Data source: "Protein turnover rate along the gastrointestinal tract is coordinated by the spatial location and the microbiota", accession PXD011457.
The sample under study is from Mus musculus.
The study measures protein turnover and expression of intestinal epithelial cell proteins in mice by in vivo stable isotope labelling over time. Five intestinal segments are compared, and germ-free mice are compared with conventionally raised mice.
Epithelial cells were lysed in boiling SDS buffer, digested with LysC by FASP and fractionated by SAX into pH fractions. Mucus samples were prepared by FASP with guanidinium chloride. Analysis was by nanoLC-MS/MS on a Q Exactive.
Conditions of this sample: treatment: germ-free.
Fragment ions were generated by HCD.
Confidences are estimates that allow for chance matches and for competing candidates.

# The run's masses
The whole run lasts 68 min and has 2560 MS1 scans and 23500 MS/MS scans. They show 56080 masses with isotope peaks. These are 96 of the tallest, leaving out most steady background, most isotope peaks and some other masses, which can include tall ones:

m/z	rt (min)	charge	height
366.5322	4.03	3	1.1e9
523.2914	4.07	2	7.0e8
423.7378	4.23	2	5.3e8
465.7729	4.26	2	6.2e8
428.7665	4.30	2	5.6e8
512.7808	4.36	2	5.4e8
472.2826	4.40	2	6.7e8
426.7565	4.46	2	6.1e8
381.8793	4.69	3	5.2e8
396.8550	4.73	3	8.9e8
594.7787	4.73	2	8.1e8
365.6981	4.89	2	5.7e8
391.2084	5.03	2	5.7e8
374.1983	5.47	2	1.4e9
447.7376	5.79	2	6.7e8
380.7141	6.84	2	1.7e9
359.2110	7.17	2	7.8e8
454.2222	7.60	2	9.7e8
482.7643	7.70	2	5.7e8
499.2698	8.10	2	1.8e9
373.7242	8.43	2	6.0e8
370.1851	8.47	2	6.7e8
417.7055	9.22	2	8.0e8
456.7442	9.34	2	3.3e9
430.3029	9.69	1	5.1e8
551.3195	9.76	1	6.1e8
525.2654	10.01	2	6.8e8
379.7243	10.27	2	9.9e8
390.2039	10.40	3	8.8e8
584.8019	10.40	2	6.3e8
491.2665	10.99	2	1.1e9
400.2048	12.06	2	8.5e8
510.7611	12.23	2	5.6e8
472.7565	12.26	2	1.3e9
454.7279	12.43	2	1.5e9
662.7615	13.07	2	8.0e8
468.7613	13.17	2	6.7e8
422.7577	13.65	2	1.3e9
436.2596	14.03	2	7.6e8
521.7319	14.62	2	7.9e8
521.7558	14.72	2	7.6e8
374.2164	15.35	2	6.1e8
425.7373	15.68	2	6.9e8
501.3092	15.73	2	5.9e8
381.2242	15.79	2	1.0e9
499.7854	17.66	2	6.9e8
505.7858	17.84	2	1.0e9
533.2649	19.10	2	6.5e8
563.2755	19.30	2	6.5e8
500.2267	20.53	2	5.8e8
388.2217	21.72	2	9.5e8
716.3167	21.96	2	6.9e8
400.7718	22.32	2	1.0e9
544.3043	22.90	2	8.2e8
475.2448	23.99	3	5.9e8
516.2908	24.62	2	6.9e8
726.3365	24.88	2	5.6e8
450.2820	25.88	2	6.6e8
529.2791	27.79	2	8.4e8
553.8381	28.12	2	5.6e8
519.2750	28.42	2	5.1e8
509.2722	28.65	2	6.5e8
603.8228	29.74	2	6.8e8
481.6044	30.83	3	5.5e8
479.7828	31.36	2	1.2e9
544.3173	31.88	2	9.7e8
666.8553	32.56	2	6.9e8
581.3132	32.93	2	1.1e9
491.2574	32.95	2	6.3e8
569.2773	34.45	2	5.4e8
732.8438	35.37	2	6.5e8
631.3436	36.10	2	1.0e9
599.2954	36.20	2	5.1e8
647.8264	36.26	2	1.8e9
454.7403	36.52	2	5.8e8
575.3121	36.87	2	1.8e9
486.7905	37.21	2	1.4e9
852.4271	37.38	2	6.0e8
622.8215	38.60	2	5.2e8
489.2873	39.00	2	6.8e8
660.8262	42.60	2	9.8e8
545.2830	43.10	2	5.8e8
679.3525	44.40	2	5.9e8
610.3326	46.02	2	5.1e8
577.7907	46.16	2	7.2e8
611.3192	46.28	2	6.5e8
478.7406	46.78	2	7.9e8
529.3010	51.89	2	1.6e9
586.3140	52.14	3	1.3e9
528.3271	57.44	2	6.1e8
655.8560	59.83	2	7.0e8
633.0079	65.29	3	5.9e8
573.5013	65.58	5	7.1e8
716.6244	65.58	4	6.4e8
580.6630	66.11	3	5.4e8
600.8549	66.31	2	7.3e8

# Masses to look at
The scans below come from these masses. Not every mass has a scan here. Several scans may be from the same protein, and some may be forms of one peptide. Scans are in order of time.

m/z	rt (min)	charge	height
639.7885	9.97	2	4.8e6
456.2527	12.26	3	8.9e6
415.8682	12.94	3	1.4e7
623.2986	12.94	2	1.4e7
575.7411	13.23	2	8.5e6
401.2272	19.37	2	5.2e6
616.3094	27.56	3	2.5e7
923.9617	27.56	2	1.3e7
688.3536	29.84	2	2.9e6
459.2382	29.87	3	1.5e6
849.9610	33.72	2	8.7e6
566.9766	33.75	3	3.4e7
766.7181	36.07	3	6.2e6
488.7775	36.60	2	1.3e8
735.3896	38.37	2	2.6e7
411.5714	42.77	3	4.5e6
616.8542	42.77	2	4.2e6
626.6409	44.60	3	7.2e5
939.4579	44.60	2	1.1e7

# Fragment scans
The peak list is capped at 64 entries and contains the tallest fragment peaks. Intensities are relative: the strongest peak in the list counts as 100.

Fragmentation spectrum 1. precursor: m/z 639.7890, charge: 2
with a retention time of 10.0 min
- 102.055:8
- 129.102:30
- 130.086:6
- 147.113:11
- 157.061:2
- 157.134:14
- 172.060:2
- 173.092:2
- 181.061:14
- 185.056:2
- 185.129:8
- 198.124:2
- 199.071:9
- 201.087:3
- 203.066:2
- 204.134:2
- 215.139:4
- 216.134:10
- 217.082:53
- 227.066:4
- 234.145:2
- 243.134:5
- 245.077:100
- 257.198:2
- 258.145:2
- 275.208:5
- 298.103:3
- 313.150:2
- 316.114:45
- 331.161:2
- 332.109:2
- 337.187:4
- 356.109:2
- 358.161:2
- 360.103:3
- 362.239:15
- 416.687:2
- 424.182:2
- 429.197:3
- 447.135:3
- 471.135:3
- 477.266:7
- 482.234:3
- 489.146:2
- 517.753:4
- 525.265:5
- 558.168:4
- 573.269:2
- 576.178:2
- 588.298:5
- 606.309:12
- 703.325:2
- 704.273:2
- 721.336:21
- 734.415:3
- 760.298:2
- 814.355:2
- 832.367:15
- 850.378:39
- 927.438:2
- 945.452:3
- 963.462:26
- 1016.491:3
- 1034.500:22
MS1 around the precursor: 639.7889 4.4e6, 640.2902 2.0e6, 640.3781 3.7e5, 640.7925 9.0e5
Annotation: 245.077 (b2); 217.082 (a2); 316.114 (b3); 850.378 (y7); 129.102 (y1-H2O); 963.462 (y8); 1034.500 (y9); 721.336 (y6); 362.239 (y3); 832.367 (y7-H2O); 157.134 (internal AL-CO); 606.309 (y5); 147.113 (y1); 216.134 (internal SK); 102.055 (imm E); 185.129 (internal AL); 477.266 (y4); 130.086 (y1-NH3); 275.208 (y2); 588.298 (y5-H2O); 243.134 (internal LE); 517.753 (y9^2+); 227.066 (b2-H2O); 215.139 (internal LE-CO); 298.103 (b3-H2O); 360.103 (internal DED); 1016.491 (y9-H2O); 482.234 (y8^2+); 201.087 (internal EA); 945.452 (y8-H2O); 447.135 (internal DEDS); 429.197 (b4); 313.150 (internal DSK-H2O); 358.161 (internal LED); 203.066 (internal DS); 573.269 (y10-H2O^2+); 331.161 (internal DSK); 416.687 (y7-H2O^2+); 185.056 (internal DS-H2O); 703.325 (y6-H2O); 173.092 (internal EA-CO); 257.198 (y2-H2O); 198.124 (internal SK-H2O); 332.109 (internal EDS); 489.146 (internal EDED)
Top hit: DEALEDEDSKK
Assignment confidence: very strong, 99%
Could also be: none close
Source protein: Eukaryotic translation initiation factor 2 subunit 2 (Eif2s2, Q99L45)

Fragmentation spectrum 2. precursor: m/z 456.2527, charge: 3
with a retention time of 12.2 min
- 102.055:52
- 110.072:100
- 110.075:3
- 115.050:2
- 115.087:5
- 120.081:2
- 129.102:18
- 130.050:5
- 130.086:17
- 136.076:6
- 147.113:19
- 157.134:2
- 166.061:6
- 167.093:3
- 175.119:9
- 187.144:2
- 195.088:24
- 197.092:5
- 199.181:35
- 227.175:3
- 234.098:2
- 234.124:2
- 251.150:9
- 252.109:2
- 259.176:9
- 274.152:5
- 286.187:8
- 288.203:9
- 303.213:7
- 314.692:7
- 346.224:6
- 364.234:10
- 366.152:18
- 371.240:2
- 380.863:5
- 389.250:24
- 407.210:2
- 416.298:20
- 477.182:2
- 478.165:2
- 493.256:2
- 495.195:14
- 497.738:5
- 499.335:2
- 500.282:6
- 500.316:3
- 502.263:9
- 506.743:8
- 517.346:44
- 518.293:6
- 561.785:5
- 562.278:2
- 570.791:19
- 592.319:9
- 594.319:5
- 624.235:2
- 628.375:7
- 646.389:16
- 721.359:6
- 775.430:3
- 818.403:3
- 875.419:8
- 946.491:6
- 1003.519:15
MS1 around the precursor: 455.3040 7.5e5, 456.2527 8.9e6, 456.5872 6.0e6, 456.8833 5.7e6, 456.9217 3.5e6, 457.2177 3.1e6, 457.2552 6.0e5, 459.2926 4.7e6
Annotation: 110.072 (imm H); 102.055 (imm E); 517.346 (y4); 199.181 (a2); 195.088 (internal HG); 416.298 (y3); 147.113 (y1); 570.791 (y10^2+); 366.152 (internal HGGN); 129.102 (y1-H2O); 130.086 (y1-NH3); 646.389 (y5); 1003.519 (y9); 364.234 (b3); 259.176 (y4^2+); 502.263 (y9^2+); 251.150 (internal IH); 592.319 (b6); 286.187 (y2-NH3); 314.692 (y5-H2O^2+); 303.213 (y2); 628.375 (y5-H2O); 500.282 (internal ETLR); 346.224 (b3-H2O); 721.359 (b7); 946.491 (y8); 380.863 (y10^3+); 561.785 (y10-H2O^2+); 500.316 (y4-NH3); 227.175 (b2); 775.430 (y6); 167.093 (internal HG-CO); 493.256 (y9-H2O^2+); 252.109 (internal HGG); 499.335 (y4-H2O); 371.240 (internal TLR); 562.278 (y10-NH3^2+); 115.050 (internal GG)
Top hit: LIHGGNEETLRK
Assignment confidence: very strong, 99%
Could also be: none close
Source protein: Carnitine O-palmitoyltransferase 2, mitochondrial (Cpt2, P52825)

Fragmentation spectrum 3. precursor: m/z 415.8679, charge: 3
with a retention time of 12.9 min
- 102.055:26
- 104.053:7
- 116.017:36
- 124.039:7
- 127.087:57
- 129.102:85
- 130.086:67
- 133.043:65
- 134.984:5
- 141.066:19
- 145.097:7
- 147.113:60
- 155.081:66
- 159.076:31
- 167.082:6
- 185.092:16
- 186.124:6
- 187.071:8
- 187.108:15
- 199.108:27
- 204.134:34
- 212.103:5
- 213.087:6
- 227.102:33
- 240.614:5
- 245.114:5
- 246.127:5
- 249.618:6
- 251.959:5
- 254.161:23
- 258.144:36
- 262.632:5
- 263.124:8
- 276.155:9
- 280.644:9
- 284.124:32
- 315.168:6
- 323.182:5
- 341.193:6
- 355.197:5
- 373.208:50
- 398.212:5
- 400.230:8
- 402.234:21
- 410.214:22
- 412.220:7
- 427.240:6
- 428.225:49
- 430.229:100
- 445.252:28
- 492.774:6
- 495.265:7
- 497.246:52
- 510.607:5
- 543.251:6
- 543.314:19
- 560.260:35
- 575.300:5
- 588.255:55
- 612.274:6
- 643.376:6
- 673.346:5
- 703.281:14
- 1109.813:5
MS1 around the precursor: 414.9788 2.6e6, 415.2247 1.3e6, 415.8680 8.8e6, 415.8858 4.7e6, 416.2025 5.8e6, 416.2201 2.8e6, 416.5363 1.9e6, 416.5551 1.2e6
Annotation: 430.229 (y4); 129.102 (y1-H2O); 130.086 (y1-NH3); 133.043 (imm C(cam)); 147.113 (y1); 588.255 (internal PRSSC(+57.02)); 373.208 (y3); 428.225 (internal PRSS); 258.144 (y2-H2O); 284.124 (internal GPE); 102.055 (imm E); 543.314 (y5); 185.092 (a2); 187.108 (y3^2+); 703.281 (b6); 276.155 (y2); 263.124 (b5-H2O^2+); 412.220 (y4-H2O); 543.251 (b5); 213.087 (b2); 341.193 (a3); 355.197 (y3-H2O)
Top hit: DPRSSC(+57.02)LGPEK
Assignment confidence: very strong, 99%
Could also be: none close
Source protein: Carbonic anhydrase 4 (Ca4, Q64444)

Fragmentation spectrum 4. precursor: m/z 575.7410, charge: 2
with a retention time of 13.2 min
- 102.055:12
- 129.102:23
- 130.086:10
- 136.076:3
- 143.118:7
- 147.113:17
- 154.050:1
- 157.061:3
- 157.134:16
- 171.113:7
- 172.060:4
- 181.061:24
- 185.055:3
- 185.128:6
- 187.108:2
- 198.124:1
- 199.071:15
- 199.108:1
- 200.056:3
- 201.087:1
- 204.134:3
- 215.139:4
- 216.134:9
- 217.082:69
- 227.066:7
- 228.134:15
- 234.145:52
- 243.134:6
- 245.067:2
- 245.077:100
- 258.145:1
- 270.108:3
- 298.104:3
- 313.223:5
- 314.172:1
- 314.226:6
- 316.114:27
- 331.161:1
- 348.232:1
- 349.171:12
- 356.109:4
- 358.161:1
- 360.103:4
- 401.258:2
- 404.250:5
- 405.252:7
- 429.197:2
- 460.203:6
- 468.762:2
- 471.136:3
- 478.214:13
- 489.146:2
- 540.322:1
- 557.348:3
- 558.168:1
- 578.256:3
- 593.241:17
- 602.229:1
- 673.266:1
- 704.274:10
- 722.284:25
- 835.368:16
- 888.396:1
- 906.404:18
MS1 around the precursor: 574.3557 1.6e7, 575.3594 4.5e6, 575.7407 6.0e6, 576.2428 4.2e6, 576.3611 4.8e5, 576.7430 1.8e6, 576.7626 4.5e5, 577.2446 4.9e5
Relative to scan 1, this peptide measures about 128.10 Da lighter. Recurring here: scan 1's b2, b3, b4 and y1. Moved by the same mass: scan 1's y3 to 234.145 (y2 here), y4 to 349.171 (y3 here), y5 to 478.214 (y4 here), y6 to 593.241 (y5 here), y7 to 722.284 (y6 here).
Annotation: 245.077 (b2); 217.082 (a2); 234.145 (y2); 316.114 (b3); 722.284 (y6); 129.102 (y1-H2O); 906.404 (y8); 147.113 (y1); 593.241 (y5); 835.368 (y7); 157.134 (internal AL-CO); 478.214 (y4); 102.055 (imm E); 349.171 (y3); 130.086 (y1-NH3); 704.274 (y6-H2O); 216.134 (y2-H2O); 227.066 (b2-H2O); 185.128 (internal AL); 460.203 (y4-H2O); 243.134 (internal LE); 360.103 (internal DED); 215.139 (internal LE-CO); 298.104 (b3-H2O); 429.197 (b4); 489.146 (internal EDED); 201.087 (internal EA); 673.266 (b6); 358.161 (internal LED); 314.172 (internal EAL); 331.161 (y3-H2O); 888.396 (y8-H2O)
Top hit: DEALEDEDSK
Assignment confidence: very strong, 99%
Could also be: none close
Source protein: Eukaryotic translation initiation factor 2 subunit 2 (Eif2s2, Q99L45)

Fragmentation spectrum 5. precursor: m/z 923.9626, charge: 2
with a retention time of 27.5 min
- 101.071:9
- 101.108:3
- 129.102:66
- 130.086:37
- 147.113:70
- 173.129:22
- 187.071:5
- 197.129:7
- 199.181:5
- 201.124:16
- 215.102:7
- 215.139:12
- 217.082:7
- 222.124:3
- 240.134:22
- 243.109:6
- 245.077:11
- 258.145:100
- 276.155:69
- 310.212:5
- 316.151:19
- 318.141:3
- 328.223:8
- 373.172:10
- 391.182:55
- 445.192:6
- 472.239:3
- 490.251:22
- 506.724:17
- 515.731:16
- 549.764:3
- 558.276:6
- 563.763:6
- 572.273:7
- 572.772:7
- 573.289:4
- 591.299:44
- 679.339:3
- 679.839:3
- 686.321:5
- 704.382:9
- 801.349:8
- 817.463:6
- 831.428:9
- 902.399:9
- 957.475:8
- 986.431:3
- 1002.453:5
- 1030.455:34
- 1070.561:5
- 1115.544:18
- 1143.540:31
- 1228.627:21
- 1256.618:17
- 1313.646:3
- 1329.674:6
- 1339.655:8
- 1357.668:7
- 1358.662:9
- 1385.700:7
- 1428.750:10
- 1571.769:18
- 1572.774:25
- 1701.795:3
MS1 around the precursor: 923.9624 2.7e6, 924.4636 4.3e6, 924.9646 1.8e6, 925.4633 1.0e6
Annotation: 258.145 (y2-H2O); 147.113 (y1); 276.155 (y2); 129.102 (y1-H2O); 391.182 (y3); 591.299 (y5); 130.086 (y1-NH3); 1030.455 (b9); 1143.540 (b10); 1572.774 (b14 13C); 173.129 (internal TV-CO); 490.251 (y4); 1228.627 (a11); 316.151 (internal TVD); 1115.544 (a10); 1571.769 (b14); 1256.618 (b11); 506.724 (b9-H2O^2+); 201.124 (internal TV); 515.731 (b9^2+); 215.139 (internal IT); 245.077 (internal DE); 373.172 (y3-H2O); 902.399 (b8); 704.382 (y6); 1358.662 (b12 13C); 101.071 (imm Q); 801.349 (b7); 328.223 (internal LIT); 1339.655 (b12-H2O); 572.772 (b10^2+ 13C); 215.102 (internal VD); 572.273 (b10^2+); 197.129 (internal IT-H2O); 217.082 (internal DT); 1357.668 (b12); 817.463 (y7); 563.763 (b10-NH3^2+); 445.192 (internal TVDE); 243.109 (internal NQ); 1329.674 (a12); 187.071 (b2); 686.321 (b6); 310.212 (internal LIT-H2O); 573.289 (y5-H2O); 679.839 (b12^2+ 13C); 679.339 (b12^2+); 101.108 (imm K); 472.239 (y4-H2O)
Top hit: ADNQTRDTQLITVDEK
Assignment confidence: very strong, 99%
Could also be: none close
Source protein: NADH dehydrogenase [ubiquinone] iron-sulfur protein 4, mitochondrial (Ndufs4, Q9CXZ1)

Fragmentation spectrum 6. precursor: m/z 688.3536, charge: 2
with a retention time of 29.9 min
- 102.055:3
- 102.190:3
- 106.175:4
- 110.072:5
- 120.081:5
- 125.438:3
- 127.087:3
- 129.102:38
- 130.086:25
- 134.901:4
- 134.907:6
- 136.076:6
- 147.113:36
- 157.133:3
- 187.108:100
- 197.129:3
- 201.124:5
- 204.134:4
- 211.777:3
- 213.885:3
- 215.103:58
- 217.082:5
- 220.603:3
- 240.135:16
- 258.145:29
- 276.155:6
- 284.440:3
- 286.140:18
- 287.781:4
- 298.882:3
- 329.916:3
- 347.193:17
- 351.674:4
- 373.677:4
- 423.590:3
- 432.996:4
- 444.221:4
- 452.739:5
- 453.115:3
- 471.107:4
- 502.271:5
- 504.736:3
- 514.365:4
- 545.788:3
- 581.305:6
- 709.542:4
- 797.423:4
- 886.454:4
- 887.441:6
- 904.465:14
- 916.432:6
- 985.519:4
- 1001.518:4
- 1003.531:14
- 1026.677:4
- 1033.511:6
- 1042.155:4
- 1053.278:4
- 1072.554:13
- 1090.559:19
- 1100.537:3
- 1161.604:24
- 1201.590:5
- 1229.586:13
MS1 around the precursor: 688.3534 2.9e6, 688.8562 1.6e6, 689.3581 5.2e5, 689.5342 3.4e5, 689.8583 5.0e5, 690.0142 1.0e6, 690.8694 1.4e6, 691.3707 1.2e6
Annotation: 187.108 (a2); 215.103 (b2); 129.102 (y1-H2O); 147.113 (y1); 258.145 (a3); 130.086 (y1-NH3); 1161.604 (y10); 1090.559 (y9); 286.140 (b3); 347.193 (y3); 904.465 (y7); 1003.531 (y8); 1072.554 (y9-H2O); 1229.586 (b11); 276.155 (y2); 887.441 (y7-NH3); 581.305 (y10^2+); 916.432 (b8); 452.739 (y7^2+); 502.271 (y8^2+); 886.454 (y7-H2O); 985.519 (y8-H2O); 444.221 (y7-NH3^2+); 545.788 (y9^2+); 102.055 (imm E)
Top hit: DVASVC(+57.02)RQLAEK
Assignment confidence: very strong, 99%
Could also be: none close
Source protein: Methionine adenosyltransferase 2 subunit beta (Mat2b, Q99LB6)

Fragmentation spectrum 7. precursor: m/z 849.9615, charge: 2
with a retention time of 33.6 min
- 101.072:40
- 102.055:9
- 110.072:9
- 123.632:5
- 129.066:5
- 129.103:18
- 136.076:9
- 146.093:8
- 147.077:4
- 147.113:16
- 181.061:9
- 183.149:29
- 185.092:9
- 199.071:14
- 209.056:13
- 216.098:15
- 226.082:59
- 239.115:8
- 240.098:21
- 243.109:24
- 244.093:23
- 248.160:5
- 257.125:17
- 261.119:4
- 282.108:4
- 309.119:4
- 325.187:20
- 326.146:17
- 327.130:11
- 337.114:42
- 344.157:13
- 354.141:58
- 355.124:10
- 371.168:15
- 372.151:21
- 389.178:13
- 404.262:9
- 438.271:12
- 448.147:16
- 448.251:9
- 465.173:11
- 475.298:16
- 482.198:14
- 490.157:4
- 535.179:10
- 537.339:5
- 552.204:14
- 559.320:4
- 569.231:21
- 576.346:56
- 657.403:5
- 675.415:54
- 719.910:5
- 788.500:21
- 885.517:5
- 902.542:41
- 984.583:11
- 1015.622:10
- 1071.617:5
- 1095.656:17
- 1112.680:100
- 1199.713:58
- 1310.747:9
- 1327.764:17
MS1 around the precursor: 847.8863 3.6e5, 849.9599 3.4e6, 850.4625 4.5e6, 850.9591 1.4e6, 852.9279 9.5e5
Annotation: 1112.680 (y10); 226.082 (b2-H2O); 354.141 (b3-H2O); 1199.713 (y11); 576.346 (y5); 675.415 (y6); 902.542 (y8); 101.072 (imm Q); 243.109 (internal NQ); 244.093 (b2); 788.500 (y7); 372.151 (b3); 569.231 (b5-H2O); 325.187 (internal PIN); 129.103 (y1-H2O); 257.125 (internal QQ); 1095.656 (y10-NH3); 1327.764 (y12); 475.298 (y4); 147.113 (y1); 216.098 (a2); 371.168 (internal NQQ); 482.198 (b4-H2O); 344.157 (a3); 438.271 (internal PINI); 1015.622 (y9); 355.124 (b3-NH3); 404.262 (y3); 185.092 (internal SP); 102.055 (a1); 1310.747 (y12-NH3); 248.160 (y2); 719.910 (y13-NH3^2+); 885.517 (y8-NH3); 657.403 (y6-H2O); 537.339 (internal PINIV); 559.320 (y5-NH3)
Top hit: ENQQSPINIVTARTK
Assignment confidence: very strong, 99%
Could also be: none close
Source protein: Carbonic anhydrase 4 (Ca4, Q64444)

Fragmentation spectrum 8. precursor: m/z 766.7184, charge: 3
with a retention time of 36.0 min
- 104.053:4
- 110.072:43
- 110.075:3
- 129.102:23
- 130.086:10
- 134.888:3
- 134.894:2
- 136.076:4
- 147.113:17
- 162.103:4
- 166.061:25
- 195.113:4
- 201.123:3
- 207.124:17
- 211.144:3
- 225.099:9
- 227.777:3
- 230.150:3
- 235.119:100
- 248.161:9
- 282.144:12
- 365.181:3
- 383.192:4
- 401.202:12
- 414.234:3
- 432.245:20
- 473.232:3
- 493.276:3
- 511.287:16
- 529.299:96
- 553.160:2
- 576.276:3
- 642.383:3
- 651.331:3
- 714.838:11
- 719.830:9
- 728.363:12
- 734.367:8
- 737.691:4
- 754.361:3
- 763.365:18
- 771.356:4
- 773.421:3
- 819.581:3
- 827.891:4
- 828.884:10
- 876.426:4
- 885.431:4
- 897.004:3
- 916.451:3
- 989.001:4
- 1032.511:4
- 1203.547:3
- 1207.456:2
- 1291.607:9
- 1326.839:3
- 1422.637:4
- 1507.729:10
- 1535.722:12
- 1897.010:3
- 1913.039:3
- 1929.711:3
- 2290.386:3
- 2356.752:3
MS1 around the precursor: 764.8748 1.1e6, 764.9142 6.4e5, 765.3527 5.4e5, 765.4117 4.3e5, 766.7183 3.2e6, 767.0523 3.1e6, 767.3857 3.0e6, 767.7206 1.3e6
Annotation: 235.119 (b2); 529.299 (y5); 110.072 (imm H); 129.102 (y1-H2O); 432.245 (y4); 763.365 (b14^2+); 207.124 (a2); 147.113 (y1); 511.287 (y5-H2O); 282.144 (internal PPS); 130.086 (y1-NH3); 828.884 (b15^2+); 225.099 (internal HS); 248.161 (y2); 734.367 (y20^3+); 1032.511 (y19^2+); 195.113 (internal PP); 104.053 (imm M); 383.192 (internal PPST); 989.001 (y18^2+); 876.426 (b16-H2O^2+); 885.431 (b16^2+); 773.421 (y7); 576.276 (b11-H2O^2+); 754.361 (b14-H2O^2+); 642.383 (y6); 201.123 (internal TV); 230.150 (y2-H2O); 211.144 (internal LP); 414.234 (y4-H2O)
Top hit: PHSTSTVRESSLQDMLPPSTK
Assignment confidence: strong, 90%
Could also be: none close
Source protein: Carbonic anhydrase 4 (Ca4, Q64444)

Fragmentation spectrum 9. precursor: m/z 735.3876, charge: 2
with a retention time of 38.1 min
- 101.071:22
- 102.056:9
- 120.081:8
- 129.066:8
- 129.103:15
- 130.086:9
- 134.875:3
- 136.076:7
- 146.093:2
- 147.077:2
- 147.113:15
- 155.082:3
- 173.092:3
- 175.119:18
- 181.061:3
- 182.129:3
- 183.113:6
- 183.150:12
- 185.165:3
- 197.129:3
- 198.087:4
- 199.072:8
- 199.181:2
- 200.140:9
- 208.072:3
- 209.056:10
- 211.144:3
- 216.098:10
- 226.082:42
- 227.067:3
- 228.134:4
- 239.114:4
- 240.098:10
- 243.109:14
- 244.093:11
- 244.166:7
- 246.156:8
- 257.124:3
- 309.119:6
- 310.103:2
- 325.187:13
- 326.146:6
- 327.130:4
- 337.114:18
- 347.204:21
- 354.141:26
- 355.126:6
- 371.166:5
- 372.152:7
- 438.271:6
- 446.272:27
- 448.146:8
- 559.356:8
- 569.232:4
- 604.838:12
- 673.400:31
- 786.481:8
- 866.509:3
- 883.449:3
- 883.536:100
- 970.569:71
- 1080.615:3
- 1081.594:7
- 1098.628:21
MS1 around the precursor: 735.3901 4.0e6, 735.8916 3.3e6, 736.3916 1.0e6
Relative to scan 7, this peptide measures about 229.15 Da lighter. Recurring here: that scan's b2 and b3. Shifted by that mass: scan 7's y3 to 175.119 (y1 here), y4 to 246.156 (y2 here), y5 to 347.204 (y3 here), y6 to 446.272 (y4 here), y7 to 559.356 (y5 here).
Annotation: 883.536 (y8); 970.569 (y9); 226.082 (b2-H2O); 673.400 (y6); 446.272 (y4); 354.141 (b3-H2O); 101.071 (imm Q); 1098.628 (y10); 347.204 (y3); 175.119 (y1); 243.109 (internal NQ); 325.187 (internal PIN); 183.150 (internal PI-CO); 604.838 (y11-H2O^2+); 244.093 (b2); 216.098 (a2); 200.140 (internal IN-CO); 102.056 (a1); 559.356 (y5); 246.156 (y2); 786.481 (y7); 1081.594 (y10-NH3); 372.152 (b3); 438.271 (internal PINI); 355.126 (b3-NH3); 371.166 (internal NQQ); 228.134 (internal IN); 569.232 (b5-H2O); 227.067 (b2-NH3); 173.092 (internal TA); 257.124 (internal QQ); 211.144 (internal PI); 1080.615 (y10-H2O); 866.509 (y8-NH3); 155.082 (internal TA-H2O)
Top hit: ENQQSPINIVTAR
Assignment confidence: very strong, 99%
Could also be: none close
Source protein: Carbonic anhydrase 4 (Ca4, Q64444)

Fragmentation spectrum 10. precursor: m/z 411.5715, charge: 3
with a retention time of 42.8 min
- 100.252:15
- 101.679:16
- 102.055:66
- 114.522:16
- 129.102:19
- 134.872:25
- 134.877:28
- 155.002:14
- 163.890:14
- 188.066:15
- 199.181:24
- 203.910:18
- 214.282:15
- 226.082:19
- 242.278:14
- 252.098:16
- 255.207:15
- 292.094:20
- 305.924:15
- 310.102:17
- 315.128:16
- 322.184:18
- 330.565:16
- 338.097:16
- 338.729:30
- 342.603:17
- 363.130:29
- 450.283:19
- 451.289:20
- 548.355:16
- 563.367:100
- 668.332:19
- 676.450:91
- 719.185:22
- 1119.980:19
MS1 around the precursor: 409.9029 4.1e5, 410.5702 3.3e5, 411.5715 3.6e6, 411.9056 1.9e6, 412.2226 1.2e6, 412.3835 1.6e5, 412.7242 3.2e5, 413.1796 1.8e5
Annotation: 563.367 (y4); 676.450 (y5); 102.055 (a1); 338.729 (y5^2+); 129.102 (y1-H2O); 226.082 (b2-H2O); 450.283 (y3); 315.128 (internal NEA)
Top hit: ENEALLLRFK
Assignment confidence: strong, 90%
Could also be: none close
Source protein: Fermitin family homolog 2 (Fermt2, Q8CIB5)

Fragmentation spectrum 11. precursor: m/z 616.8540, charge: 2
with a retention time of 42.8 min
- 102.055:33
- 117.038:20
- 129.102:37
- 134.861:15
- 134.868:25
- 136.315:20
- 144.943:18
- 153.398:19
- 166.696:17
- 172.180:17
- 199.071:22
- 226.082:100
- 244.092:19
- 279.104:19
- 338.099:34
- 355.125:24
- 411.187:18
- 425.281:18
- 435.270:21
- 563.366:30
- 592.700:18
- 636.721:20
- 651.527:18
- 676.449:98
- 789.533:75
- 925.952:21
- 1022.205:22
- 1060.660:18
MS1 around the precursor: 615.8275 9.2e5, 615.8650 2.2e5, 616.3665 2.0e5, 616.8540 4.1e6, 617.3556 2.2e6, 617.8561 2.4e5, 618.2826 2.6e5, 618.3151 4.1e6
Annotation: 226.082 (b2-H2O); 676.449 (y5); 789.533 (y6); 129.102 (y1-H2O); 102.055 (a1); 563.366 (y4); 355.125 (b3-H2O); 244.092 (b2)
Top hit: ENEALLLRFK
Assignment confidence: strong, 90%
Could also be: none close
Source protein: Fermitin family homolog 2 (Fermt2, Q8CIB5)

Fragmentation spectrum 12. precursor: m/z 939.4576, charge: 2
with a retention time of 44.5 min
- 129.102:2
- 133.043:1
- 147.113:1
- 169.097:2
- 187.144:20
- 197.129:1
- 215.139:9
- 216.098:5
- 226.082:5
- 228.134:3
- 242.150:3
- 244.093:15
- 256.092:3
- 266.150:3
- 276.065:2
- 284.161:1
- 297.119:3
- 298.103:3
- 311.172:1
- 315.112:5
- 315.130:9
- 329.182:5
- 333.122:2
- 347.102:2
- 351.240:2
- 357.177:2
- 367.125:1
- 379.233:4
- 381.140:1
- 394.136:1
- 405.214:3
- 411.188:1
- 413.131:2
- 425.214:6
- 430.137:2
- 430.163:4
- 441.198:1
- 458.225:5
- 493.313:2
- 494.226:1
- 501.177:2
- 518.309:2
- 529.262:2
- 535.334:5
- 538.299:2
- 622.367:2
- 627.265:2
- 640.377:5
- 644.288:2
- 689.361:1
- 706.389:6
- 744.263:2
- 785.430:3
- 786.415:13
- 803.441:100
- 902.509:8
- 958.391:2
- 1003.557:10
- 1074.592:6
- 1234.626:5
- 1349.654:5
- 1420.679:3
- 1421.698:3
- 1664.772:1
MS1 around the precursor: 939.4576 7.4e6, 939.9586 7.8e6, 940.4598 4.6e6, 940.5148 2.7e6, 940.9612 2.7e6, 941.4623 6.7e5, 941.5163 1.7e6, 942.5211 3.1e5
Annotation: 803.441 (y7); 187.144 (a2); 244.093 (internal NE); 786.415 (y7-NH3); 1003.557 (y9); 215.139 (b2); 315.130 (internal NEA); 902.509 (y8); 706.389 (y6); 1074.592 (y10); 425.214 (y3); 535.334 (internal PPAIR); 329.182 (b3); 1349.654 (y12); 226.082 (internal NE-H2O); 315.112 (internal C(+57.02)AT-H2O); 216.098 (internal NE-CO); 458.225 (b4); 1234.626 (y11); 379.233 (internal PPAI); 297.119 (internal NEA-H2O); 1420.679 (y13); 785.430 (y7-H2O); 228.134 (internal LN); 266.150 (internal PPA); 538.299 (y4); 333.122 (internal C(+57.02)AT); 276.065 (internal DC(+57.02)); 357.177 (internal LNE); 644.288 (b6); 347.102 (internal ADC(+57.02)); 529.262 (b5); 958.391 (b9-H2O); 622.367 (internal PPAIRS); 169.097 (internal PA); 627.265 (b6-NH3); 311.172 (b3-H2O); 197.129 (b2-H2O); 689.361 (y6-NH3); 441.198 (b4-NH3); 133.043 (imm C(cam))
Top hit: TLNEADC(+57.02)ATVPPAIRSY
Assignment confidence: very strong, 99%
Could also be: none close
Source protein: Succinate dehydrogenase [ubiquinone] flavoprotein subunit, mitochondrial (Sdha, Q8K2B3)

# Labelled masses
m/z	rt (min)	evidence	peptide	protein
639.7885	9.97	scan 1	DEALEDEDSKK	Eif2s2
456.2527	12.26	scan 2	LIHGGNEETLRK	Cpt2
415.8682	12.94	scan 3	DPRSSC(+57.02)LGPEK	Ca4
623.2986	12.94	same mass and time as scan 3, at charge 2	DPRSSC(+57.02)LGPEK	Ca4
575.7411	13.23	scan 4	DEALEDEDSK	Eif2s2
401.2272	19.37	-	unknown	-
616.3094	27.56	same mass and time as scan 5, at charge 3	ADNQTRDTQLITVDEK	Ndufs4
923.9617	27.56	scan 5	ADNQTRDTQLITVDEK	Ndufs4
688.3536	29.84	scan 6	DVASVC(+57.02)RQLAEK	Mat2b
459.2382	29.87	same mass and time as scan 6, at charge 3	DVASVC(+57.02)RQLAEK	Mat2b
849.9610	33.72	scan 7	ENQQSPINIVTARTK	Ca4
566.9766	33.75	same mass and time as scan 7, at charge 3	ENQQSPINIVTARTK	Ca4
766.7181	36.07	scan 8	PHSTSTVRESSLQDMLPPSTK	Ca4
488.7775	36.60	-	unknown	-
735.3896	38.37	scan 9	ENQQSPINIVTAR	Ca4
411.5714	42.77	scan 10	ENEALLLRFK	Fermt2
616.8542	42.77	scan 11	ENEALLLRFK	Fermt2
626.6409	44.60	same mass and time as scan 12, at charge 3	TLNEADC(+57.02)ATVPPAIRSY	Sdha
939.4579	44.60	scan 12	TLNEADC(+57.02)ATVPPAIRSY	Sdha

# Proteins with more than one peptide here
- Scans 1 and 4: 2 peptides of Eukaryotic translation initiation factor 2 subunit 2 (Eif2s2, Q99L45). These scans cover residues 143-153 of its 331 residues.
- Scans 3, 7, 8 and 9: 4 peptides of Carbonic anhydrase 4 (Ca4, Q64444). These scans cover residues 30-40, 47-61 and 186-206 of its 305 residues.